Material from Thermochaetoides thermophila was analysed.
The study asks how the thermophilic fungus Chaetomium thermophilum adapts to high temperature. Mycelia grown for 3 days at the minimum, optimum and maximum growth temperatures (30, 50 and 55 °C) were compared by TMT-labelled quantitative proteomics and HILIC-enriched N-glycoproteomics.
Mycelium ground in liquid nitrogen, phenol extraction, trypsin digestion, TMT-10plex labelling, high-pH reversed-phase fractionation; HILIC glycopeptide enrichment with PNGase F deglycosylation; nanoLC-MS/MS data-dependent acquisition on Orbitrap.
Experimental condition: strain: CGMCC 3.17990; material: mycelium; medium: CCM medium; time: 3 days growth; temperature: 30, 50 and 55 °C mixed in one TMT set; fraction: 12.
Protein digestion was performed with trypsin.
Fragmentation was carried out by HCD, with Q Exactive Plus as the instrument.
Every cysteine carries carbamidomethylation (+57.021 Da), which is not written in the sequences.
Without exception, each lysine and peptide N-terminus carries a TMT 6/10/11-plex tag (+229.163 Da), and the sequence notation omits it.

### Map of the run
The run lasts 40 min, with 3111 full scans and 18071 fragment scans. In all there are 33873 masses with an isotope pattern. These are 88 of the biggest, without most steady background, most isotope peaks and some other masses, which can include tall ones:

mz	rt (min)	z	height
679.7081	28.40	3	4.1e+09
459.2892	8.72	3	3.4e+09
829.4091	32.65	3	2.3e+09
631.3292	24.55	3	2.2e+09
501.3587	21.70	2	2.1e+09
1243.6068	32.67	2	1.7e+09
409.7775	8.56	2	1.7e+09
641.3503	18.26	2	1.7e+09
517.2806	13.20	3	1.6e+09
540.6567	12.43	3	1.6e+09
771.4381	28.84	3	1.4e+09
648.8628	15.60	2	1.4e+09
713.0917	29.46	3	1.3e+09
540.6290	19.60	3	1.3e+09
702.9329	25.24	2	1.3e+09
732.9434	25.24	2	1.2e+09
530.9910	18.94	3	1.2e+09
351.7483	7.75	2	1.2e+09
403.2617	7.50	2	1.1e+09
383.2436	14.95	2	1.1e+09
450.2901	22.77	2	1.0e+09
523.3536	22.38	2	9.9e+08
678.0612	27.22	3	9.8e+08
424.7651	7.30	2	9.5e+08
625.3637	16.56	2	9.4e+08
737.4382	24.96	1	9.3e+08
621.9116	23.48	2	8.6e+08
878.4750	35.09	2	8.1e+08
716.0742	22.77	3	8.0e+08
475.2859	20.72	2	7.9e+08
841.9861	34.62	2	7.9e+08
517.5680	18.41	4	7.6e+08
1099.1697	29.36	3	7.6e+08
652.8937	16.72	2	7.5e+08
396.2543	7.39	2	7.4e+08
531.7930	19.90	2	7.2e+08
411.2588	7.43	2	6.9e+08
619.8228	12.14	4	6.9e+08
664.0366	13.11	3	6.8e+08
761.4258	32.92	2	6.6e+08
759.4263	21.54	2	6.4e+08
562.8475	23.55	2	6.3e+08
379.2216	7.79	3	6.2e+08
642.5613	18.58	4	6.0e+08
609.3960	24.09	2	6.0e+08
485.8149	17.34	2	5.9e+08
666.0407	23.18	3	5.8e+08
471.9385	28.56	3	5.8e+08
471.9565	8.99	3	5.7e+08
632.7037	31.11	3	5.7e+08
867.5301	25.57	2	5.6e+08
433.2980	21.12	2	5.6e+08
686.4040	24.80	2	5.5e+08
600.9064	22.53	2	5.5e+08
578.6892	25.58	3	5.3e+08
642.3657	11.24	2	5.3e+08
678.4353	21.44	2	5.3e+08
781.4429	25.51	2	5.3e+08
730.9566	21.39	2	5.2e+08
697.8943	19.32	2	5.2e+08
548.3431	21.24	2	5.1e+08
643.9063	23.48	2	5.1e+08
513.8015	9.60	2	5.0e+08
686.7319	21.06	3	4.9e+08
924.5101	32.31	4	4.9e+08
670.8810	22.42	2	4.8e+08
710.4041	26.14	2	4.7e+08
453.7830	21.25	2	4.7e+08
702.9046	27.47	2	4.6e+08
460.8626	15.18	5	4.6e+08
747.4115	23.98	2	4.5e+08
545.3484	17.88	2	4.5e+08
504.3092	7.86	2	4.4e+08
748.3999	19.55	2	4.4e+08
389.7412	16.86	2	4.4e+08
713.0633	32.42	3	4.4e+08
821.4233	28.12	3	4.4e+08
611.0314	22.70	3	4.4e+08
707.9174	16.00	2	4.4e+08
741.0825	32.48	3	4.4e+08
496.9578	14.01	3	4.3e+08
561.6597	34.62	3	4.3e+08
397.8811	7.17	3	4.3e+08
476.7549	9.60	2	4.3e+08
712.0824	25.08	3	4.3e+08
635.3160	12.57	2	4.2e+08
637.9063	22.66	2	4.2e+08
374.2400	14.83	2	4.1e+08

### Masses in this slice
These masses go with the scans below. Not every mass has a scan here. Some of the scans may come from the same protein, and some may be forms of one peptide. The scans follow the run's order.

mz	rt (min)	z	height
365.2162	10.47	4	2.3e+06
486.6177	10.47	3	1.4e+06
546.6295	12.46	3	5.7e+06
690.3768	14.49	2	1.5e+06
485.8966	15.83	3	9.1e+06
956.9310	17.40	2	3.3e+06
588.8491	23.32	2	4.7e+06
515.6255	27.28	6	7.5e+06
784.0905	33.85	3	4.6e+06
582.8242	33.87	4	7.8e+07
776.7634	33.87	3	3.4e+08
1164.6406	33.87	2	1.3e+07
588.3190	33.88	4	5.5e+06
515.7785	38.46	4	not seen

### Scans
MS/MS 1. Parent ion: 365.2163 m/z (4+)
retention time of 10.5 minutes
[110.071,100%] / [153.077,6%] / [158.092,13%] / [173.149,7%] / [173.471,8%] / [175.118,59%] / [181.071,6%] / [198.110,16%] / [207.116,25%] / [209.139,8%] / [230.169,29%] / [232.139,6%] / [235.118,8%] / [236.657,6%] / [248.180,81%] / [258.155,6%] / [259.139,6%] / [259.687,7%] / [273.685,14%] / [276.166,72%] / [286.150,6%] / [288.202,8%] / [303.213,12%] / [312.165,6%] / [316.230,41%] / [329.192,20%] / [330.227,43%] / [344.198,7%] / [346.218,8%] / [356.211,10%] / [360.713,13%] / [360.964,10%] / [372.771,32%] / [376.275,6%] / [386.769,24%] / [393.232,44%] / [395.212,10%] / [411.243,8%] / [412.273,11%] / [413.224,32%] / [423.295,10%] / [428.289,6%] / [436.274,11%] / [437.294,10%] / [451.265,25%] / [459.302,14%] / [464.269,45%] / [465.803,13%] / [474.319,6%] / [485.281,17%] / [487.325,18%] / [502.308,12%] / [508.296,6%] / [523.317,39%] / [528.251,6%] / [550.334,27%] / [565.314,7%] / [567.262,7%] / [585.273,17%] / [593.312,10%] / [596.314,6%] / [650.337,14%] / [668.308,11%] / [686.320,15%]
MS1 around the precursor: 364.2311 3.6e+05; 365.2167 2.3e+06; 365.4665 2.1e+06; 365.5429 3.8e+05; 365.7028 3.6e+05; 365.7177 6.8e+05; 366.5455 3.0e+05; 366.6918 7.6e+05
Fragment assignments: y1 (175.118), y2 (276.166), y3 (413.224), y3++ (207.116), y4 (528.251), y5 (585.273), y6 (686.320), y1-NH3 (158.092), y2-H2O (258.155), y2-NH3 (259.139), y3-H2O (395.212), y3-H2O++ (198.110), y5-H2O (567.262), y6-H2O (668.308), immonium H (110.071), whole tag (230.169)
ID: ARSLLTGDHTR with an M+2 precursor
P(correct): 90%
From: DNA polymerase (CTHT_0028750, G0S7T5, Chaetomium thermophilum)

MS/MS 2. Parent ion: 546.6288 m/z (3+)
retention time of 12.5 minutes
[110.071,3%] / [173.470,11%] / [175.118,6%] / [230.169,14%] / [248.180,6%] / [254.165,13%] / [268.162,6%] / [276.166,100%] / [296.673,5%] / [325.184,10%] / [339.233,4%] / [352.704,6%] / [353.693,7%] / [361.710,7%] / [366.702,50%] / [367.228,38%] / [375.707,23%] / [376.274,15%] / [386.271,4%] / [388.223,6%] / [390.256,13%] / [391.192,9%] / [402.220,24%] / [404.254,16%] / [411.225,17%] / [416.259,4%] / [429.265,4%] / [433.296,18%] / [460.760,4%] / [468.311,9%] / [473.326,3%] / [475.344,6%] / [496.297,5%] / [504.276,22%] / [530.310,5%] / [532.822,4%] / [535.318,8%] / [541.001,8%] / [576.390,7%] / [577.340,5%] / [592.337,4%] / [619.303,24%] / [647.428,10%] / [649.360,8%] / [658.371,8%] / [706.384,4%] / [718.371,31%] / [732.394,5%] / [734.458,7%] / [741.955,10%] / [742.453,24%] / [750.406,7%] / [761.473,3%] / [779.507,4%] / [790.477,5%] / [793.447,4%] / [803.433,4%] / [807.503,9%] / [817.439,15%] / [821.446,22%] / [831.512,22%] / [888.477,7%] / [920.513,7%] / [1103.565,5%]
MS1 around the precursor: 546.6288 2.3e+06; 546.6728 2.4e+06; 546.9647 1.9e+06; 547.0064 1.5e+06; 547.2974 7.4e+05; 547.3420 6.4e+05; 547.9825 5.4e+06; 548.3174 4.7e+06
Fragment assignments: y1 (175.118), y2 (276.166), y3 (391.192), y4 (504.276), y5 (619.303), y6 (718.371), y7 (817.439), y8 (888.477), y11 (1103.565), b1 (367.228), b3 (535.318), b3++ (268.162), b4 (592.337), b4++ (296.673), b5 (649.360), b5++ (325.184), b6 (750.406), b6++ (375.707), b7 (821.446), b7++ (411.225), b8 (920.513), b8++ (460.760), b6-H2O++ (366.702), b7-H2O (803.433), b7-H2O++ (402.220), a1 (339.233), a7 (793.447), immonium H (110.071), whole tag (230.169)
ID: HPAGGTAVVDLN(deam)TR
P(correct): 99%
From: Cellobiose dehydrogenase-like protein (CTHT_0022390, G0S434, Chaetomium thermophilum)

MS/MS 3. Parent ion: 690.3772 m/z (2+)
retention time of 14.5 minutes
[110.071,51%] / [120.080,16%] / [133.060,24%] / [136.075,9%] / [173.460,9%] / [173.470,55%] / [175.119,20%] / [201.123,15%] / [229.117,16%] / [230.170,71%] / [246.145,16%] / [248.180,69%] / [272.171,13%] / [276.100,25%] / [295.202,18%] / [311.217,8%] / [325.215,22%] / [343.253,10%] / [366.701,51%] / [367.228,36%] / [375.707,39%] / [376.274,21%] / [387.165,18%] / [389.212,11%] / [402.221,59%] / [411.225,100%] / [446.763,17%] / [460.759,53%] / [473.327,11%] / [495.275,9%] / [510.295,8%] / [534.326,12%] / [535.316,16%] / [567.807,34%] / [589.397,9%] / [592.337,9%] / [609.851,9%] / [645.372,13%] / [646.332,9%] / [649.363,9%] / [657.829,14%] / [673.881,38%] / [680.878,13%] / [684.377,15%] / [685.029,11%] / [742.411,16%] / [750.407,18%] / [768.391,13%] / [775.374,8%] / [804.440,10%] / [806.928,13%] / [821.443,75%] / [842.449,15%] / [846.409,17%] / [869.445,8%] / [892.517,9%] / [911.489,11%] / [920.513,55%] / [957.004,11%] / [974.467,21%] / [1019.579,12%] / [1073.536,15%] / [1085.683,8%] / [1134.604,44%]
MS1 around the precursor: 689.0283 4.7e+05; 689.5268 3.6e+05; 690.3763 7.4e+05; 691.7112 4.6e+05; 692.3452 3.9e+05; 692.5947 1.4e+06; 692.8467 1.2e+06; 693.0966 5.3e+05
Compared with scan 2, this peptide measures about 258.12 Da lighter. Recurring here: that scan's b4, b5, b6, b6++, b7, b7++, b8 and b8++. Moved by the same mass: that scan's y4 to 246.145 (y2 here).
Fragment assignments: y1 (133.060), y2 (246.145), b1 (367.228), b3 (535.316), b4 (592.337), b5 (649.363), b6 (750.407), b6++ (375.707), b7 (821.443), b7++ (411.225), b8 (920.513), b8++ (460.759), b9 (1019.579), b9++ (510.295), b10 (1134.604), b10++ (567.807), y2-NH3 (229.117), b6-H2O++ (366.701), b7-H2O++ (402.221), a8 (892.517), immonium H (110.071), whole tag (230.170)
ID: HPAGGTAVVDLN
P(correct): 99%
From: Cellobiose dehydrogenase-like protein (CTHT_0022390, G0S434, Chaetomium thermophilum)

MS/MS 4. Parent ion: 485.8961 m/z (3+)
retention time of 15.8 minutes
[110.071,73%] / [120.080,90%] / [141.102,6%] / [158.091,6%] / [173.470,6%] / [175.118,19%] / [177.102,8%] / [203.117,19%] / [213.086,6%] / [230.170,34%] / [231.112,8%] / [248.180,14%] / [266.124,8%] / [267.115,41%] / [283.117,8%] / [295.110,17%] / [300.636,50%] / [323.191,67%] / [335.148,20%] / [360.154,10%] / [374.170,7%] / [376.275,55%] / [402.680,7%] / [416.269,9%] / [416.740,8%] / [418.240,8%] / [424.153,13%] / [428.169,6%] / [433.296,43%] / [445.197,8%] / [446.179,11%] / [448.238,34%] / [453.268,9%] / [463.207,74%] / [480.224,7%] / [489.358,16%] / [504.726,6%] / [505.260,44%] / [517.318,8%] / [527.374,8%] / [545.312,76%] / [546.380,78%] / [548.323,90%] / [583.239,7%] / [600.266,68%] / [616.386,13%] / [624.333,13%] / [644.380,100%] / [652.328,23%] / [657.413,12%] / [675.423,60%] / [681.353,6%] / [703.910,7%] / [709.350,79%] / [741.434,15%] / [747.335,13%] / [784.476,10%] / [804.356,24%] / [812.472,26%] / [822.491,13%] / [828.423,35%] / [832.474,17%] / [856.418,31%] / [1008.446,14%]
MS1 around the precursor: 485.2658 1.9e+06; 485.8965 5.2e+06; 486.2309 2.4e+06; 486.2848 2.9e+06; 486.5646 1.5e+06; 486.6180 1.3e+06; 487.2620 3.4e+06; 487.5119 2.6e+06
Fragment assignments: none
ID: unassigned

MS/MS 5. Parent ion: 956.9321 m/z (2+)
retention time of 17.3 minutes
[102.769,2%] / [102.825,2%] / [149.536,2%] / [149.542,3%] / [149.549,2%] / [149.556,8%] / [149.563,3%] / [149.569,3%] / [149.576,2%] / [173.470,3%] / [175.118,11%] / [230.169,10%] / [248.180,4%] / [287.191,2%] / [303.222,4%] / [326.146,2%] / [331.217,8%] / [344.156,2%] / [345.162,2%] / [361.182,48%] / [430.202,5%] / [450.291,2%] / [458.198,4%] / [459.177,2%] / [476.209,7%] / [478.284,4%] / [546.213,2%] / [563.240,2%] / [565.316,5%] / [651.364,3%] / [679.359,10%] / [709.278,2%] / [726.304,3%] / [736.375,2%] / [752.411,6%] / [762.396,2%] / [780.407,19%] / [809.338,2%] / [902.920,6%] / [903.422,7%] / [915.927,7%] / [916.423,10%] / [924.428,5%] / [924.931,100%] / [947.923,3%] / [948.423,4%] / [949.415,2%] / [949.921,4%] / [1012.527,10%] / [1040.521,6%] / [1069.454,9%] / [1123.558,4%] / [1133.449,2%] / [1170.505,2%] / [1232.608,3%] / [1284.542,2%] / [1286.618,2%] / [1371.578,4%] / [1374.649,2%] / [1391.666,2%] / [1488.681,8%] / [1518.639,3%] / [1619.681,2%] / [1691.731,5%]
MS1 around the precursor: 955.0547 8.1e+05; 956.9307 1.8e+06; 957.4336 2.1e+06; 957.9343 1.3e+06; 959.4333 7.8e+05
Fragment assignments: y1 (175.118), y3 (361.182), y4 (476.209), y5 (563.240), y6 (726.304), y9 (1133.449), b1 (331.217), b2 (478.284), b3 (565.316), b4 (679.359), b5 (780.407), b7 (1040.521), y3-NH3 (344.156), y4-H2O (458.198), y4-NH3 (459.177), y5-NH3 (546.213), y6-NH3 (709.278), y7-CH4SO (809.338), y9-CH4SO (1069.454), y10-CH4SO (1170.505), y11-CH4SO (1284.542), y12-CH4SO (1371.578), y13-CH4SO (1518.639), b5-H2O (762.396), b8-CH4SO (1123.558), b9-CH4SO (1286.618), b11-CH4SO (1488.681), a1 (303.222), a2 (450.291), a4 (651.364), a5 (752.411), a7 (1012.527), parent-CH4SO++ (924.931), parent-H2O++ (947.923), parent-NH3++ (948.423), whole tag (230.169)
ID: TFSNTPYM(ox)YSN(deam)GER
P(correct): 99%
From: Cellobiose dehydrogenase-like protein (CTHT_0022390, G0S434, Chaetomium thermophilum)

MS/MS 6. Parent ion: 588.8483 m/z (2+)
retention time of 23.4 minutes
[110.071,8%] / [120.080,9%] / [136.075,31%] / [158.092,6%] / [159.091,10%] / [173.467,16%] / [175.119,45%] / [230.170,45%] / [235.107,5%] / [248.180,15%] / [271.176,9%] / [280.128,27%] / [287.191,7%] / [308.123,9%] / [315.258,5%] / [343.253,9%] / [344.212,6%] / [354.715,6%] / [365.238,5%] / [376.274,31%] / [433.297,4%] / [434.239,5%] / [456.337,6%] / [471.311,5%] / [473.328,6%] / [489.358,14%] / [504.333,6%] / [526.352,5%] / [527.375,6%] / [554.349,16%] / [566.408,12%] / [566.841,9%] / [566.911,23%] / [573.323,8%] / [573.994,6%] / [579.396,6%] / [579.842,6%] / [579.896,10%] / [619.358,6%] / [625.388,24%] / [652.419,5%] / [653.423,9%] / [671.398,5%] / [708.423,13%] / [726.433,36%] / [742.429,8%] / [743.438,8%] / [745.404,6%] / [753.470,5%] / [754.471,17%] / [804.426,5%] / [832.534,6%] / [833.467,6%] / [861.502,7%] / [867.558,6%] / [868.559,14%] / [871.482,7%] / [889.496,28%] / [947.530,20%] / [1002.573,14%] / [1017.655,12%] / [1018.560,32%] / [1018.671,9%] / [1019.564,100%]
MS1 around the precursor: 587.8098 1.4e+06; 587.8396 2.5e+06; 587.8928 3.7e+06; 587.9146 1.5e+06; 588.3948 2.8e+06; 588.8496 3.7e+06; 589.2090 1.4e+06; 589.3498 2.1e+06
Fragment assignments: y1 (175.119), b1 (287.191), b2 (344.212), b4 (554.349), b5 (625.388), b6 (726.433), b7 (889.496), b8 (1002.573), y1-NH3 (158.092), y2-NH3 (271.176), y3-NH3 (434.239), b6-H2O (708.423), b7-H2O (871.482), a4 (526.352), a7 (861.502), parent-H2O++ (579.842), immonium Y (136.075), whole tag (230.170)
ID: GGPLATYLR
P(correct): 99%
From: Cellobiose dehydrogenase-like protein (CTHT_0022390, G0S434, Chaetomium thermophilum)

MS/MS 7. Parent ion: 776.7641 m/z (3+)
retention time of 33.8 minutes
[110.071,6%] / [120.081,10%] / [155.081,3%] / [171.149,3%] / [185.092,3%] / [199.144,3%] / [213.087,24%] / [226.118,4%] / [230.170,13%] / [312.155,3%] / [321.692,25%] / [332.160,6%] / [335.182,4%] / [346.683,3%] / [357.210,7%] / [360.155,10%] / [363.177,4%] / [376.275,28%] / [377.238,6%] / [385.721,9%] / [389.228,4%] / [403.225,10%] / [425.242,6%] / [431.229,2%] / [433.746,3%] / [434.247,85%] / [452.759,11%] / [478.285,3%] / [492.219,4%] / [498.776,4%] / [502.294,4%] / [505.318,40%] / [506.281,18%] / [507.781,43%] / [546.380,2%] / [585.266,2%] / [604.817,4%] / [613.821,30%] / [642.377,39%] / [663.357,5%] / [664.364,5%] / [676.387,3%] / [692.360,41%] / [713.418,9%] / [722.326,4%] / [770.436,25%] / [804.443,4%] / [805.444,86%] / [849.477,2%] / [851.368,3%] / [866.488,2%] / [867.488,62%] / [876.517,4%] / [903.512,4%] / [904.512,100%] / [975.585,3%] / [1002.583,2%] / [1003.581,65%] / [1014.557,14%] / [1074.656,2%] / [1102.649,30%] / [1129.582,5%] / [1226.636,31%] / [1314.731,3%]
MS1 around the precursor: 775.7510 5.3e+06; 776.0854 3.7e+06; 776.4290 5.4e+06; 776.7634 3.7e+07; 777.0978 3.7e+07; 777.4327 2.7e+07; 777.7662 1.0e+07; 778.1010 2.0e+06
Fragment assignments: y1 (376.275), y2 (505.318), y3 (642.377), y3++ (321.692), y4 (713.418), y4++ (357.210), y5 (770.436), y5++ (385.721), y6 (867.488), y6++ (434.247), y7 (1014.557), y7++ (507.781), y8 (1129.582), y9 (1226.636), y9++ (613.821), y10++ (663.357), b1 (377.238), b2 (506.281), b3 (692.360), b4 (805.444), b5 (904.512), b6 (1003.581), b7 (1102.649), b9 (1314.731), y6-H2O (849.477), y6-H2O++ (425.242), y7-H2O++ (498.776), y9-H2O++ (604.817), a2 (478.285), a3 (664.364), a5 (876.517), a6 (975.585), a7 (1074.656), internal PG (155.081), internal VV-CO (171.149), internal PD-CO (185.092), internal VV (199.144), internal PD (213.087), internal PGA (226.118), internal VPD (312.155), internal PDF (360.155), internal PGAH (363.177), internal PGAHE (492.219), internal PDFPGA (585.266), immonium H (110.071), immonium F (120.081), whole tag (230.170)
ID: FEWLVVVPDFPGAHEK
P(correct): 99%
From: C2H2-type domain-containing protein (CTHT_0063690, G0SEG7, Chaetomium thermophilum)

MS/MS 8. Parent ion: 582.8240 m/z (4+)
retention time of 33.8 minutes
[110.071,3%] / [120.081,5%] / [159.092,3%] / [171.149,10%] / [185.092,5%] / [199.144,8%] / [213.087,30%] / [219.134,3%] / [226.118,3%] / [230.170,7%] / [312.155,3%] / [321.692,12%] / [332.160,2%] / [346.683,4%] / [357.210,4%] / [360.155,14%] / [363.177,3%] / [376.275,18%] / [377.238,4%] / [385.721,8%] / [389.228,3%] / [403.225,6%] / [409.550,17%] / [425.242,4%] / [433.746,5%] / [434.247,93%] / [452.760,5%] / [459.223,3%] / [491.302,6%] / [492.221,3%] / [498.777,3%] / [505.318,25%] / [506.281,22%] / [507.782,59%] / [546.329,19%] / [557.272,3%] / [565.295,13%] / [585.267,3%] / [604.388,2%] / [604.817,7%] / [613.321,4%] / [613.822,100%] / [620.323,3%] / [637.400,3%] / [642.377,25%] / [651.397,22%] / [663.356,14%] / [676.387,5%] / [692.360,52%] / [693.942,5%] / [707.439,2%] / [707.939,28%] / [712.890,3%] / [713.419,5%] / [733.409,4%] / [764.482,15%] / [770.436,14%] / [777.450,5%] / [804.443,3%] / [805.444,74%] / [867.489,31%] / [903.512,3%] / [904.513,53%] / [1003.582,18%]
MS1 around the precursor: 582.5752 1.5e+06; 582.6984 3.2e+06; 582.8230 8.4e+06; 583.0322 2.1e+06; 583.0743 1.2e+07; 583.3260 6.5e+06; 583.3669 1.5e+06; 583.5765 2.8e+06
Same neutral mass as scan 7, in a different charge state and at about the same time. Shared peaks include scan 7's y4++, y5, y5++, y6, y6++, y7++, y9++ and y10++.
Fragment assignments: y1 (376.275), y2 (505.318), y3 (642.377), y3++ (321.692), y4 (713.419), y4++ (357.210), y5 (770.436), y5++ (385.721), y6 (867.489), y6++ (434.247), y7++ (507.782), y8++ (565.295), y9++ (613.822), y9+++ (409.550), y10++ (663.356), y11++ (712.890), b1 (377.238), b2 (506.281), b3 (692.360), b4 (805.444), b5 (904.513), b6 (1003.582), y6-H2O++ (425.242), y7-H2O++ (498.777), y9-H2O++ (604.817), a4 (777.450), internal VV-CO (171.149), internal PD-CO (185.092), internal VV (199.144), internal PD (213.087), internal PGA (226.118), internal VPD (312.155), internal PDF (360.155), internal PGAH (363.177), internal VPDF (459.223), internal PGAHE (492.221), internal PDFPGA (585.267), immonium H (110.071), immonium F (120.081), immonium W (159.092), whole tag (230.170)
ID: FEWLVVVPDFPGAHEK
P(correct): 99%
From: C2H2-type domain-containing protein (CTHT_0063690, G0SEG7, Chaetomium thermophilum)

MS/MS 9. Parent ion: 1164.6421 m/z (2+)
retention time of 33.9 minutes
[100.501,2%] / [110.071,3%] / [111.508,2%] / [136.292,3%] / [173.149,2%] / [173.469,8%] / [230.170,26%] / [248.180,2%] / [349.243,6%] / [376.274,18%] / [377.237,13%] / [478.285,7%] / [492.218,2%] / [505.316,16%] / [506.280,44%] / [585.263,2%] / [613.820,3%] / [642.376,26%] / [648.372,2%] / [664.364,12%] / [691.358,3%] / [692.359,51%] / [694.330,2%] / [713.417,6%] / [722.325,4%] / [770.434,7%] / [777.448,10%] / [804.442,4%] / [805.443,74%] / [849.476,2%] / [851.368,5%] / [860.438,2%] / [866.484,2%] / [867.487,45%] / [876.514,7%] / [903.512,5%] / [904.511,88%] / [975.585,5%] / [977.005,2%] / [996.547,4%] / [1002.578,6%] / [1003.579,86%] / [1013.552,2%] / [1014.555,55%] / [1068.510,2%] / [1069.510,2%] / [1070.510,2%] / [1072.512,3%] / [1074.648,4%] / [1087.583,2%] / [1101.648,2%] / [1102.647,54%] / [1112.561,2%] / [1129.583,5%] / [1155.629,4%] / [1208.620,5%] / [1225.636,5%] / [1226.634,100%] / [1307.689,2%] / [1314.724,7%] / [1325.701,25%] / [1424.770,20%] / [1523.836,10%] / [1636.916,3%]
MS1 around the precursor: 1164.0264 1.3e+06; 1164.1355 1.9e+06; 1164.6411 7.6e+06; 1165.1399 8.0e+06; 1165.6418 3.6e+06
The same neutral mass as scan 7, in a different charge state and at about the same time. Recurring here: scan 7's y3, y4, y5, y6, y7, y8, y9 and y9++.
Fragment assignments: y1 (376.274), y2 (505.316), y3 (642.376), y4 (713.417), y5 (770.434), y6 (867.487), y7 (1014.555), y8 (1129.583), y9 (1226.634), y9++ (613.820), y10 (1325.701), y11 (1424.770), y12 (1523.836), y13 (1636.916), b1 (377.237), b2 (506.280), b3 (692.359), b4 (805.443), b5 (904.511), b6 (1003.579), b7 (1102.647), b9 (1314.724), b15++ (977.005), y6-H2O (849.476), y7-H2O (996.547), y8-NH3 (1112.561), y9-H2O (1208.620), y10-H2O (1307.689), a1 (349.243), a2 (478.285), a3 (664.364), a4 (777.448), a5 (876.514), a6 (975.585), a7 (1074.648), parent-H2O++ (1155.629), internal PGAHE (492.218), internal PDFPGA (585.263), immonium H (110.071), whole tag (230.170)
ID: FEWLVVVPDFPGAHEK
P(correct): 99%
From: C2H2-type domain-containing protein (CTHT_0063690, G0SEG7, Chaetomium thermophilum)

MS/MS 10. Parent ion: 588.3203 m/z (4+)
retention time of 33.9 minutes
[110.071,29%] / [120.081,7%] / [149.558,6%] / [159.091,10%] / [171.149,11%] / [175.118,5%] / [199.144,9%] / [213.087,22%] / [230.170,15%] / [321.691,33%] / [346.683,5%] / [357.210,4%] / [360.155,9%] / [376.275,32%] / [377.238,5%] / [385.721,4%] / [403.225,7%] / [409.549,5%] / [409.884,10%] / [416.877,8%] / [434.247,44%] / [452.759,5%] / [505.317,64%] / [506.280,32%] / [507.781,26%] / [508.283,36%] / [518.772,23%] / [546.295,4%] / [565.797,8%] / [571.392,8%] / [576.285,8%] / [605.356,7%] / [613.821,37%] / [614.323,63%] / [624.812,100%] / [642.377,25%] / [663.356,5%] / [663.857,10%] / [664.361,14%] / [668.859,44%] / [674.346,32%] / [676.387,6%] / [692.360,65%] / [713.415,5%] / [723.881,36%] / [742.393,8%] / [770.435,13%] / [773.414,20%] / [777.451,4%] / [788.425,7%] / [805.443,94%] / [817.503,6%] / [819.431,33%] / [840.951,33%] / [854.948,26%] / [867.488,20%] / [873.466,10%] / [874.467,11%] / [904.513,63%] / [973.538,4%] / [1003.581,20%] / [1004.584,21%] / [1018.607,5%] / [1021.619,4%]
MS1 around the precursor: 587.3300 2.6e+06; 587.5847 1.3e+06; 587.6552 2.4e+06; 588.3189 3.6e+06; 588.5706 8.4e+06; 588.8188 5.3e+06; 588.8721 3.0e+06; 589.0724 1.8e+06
Compared with scan 7, the neutral mass is about 21.98 Da heavier. Recurring here: that scan's y3++, y4, y4++, y5, y5++, y6, y6++ and y7++. Shifted by that mass, divided by the ion's charge: that scan's y9++ to 624.812, y10++ to 674.346.
Fragment assignments: y1 (376.275), y2 (505.317), y3 (642.377), y3++ (321.691), y4 (713.415), y4++ (357.210), y5 (770.435), y5++ (385.721), y6 (867.488), y6++ (434.247), y7++ (507.781), y8++ (576.285), y9++ (624.812), y9+++ (416.877), y10++ (674.346), y11++ (723.881), y12++ (773.414), b1 (377.238), b2 (506.280), b3 (692.360), b4 (805.443), b5 (904.513), b6 (1003.581), a3 (664.361), a4 (777.451), internal VV-CO (171.149), internal VV (199.144), immonium H (110.071), immonium F (120.081), immonium W (159.091), whole tag (230.170), b6 isotope (1004.584)
ID: FEWLVVVPDFPGAHEK and a sodium ion in place of a proton (+21.982 Da), position not fixed by the fragments
P(correct): 90%
From: C2H2-type domain-containing protein (CTHT_0063690, G0SEG7, Chaetomium thermophilum)

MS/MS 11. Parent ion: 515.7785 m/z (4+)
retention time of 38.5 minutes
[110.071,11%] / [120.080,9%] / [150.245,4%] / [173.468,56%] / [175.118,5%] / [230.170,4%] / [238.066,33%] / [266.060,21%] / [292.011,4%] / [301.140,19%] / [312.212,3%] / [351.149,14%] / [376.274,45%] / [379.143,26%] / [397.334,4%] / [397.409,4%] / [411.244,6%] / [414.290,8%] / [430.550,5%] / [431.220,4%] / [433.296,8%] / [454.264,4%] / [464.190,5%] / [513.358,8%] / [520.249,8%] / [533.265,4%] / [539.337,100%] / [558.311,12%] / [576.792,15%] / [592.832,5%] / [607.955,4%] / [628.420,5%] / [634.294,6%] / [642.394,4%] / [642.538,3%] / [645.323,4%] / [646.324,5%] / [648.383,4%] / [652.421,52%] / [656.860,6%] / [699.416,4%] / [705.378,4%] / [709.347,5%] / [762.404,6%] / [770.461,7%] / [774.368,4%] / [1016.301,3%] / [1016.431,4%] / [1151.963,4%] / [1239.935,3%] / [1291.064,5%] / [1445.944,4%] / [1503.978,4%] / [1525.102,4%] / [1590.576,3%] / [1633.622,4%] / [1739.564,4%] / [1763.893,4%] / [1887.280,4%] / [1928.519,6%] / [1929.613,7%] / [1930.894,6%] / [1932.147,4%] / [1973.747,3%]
Fragment assignments: none
ID: none found

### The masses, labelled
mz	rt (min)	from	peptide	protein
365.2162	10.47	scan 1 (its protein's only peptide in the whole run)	ARSLLTGDHTR with an M+2 precursor	DNA polymerase (G0S7T5) (rests on one peptide)
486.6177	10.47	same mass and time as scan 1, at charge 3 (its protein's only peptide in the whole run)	ARSLLTGDHTR with an M+2 precursor	DNA polymerase (G0S7T5) (rests on one peptide)
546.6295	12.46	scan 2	HPAGGTAVVDLN(deam)TR	Cellobiose dehydrogenase-like protein (G0S434)
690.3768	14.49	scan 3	HPAGGTAVVDLN	Cellobiose dehydrogenase-like protein (G0S434)
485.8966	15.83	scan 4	unlabelled	-
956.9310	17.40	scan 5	TFSNTPYM(ox)YSN(deam)GER	Cellobiose dehydrogenase-like protein (G0S434)
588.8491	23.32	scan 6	GGPLATYLR	Cellobiose dehydrogenase-like protein (G0S434)
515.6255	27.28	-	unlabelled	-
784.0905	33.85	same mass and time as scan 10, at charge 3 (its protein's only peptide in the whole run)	FEWLVVVPDFPGAHEK with a sodium ion in place of a proton (+21.982 Da); the site is not settled	C2H2-type domain-containing protein (G0SEG7) (rests on one peptide)
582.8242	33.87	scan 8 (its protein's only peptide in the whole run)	FEWLVVVPDFPGAHEK	C2H2-type domain-containing protein (G0SEG7) (rests on one peptide)
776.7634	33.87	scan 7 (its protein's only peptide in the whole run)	FEWLVVVPDFPGAHEK	C2H2-type domain-containing protein (G0SEG7) (rests on one peptide)
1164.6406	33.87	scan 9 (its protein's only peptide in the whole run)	FEWLVVVPDFPGAHEK	C2H2-type domain-containing protein (G0SEG7) (rests on one peptide)
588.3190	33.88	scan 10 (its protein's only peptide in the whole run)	FEWLVVVPDFPGAHEK + a sodium ion in place of a proton (+21.982 Da) (site open)	C2H2-type domain-containing protein (G0SEG7) (rests on one peptide)
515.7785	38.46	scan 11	unlabelled	-

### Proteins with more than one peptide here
- Scans 2, 3, 5 and 6: 4 peptides of Cellobiose dehydrogenase-like protein (CTHT_0022390, G0S434, Chaetomium thermophilum). These scans cover residues 425-447 and 738-751 of its 832 residues.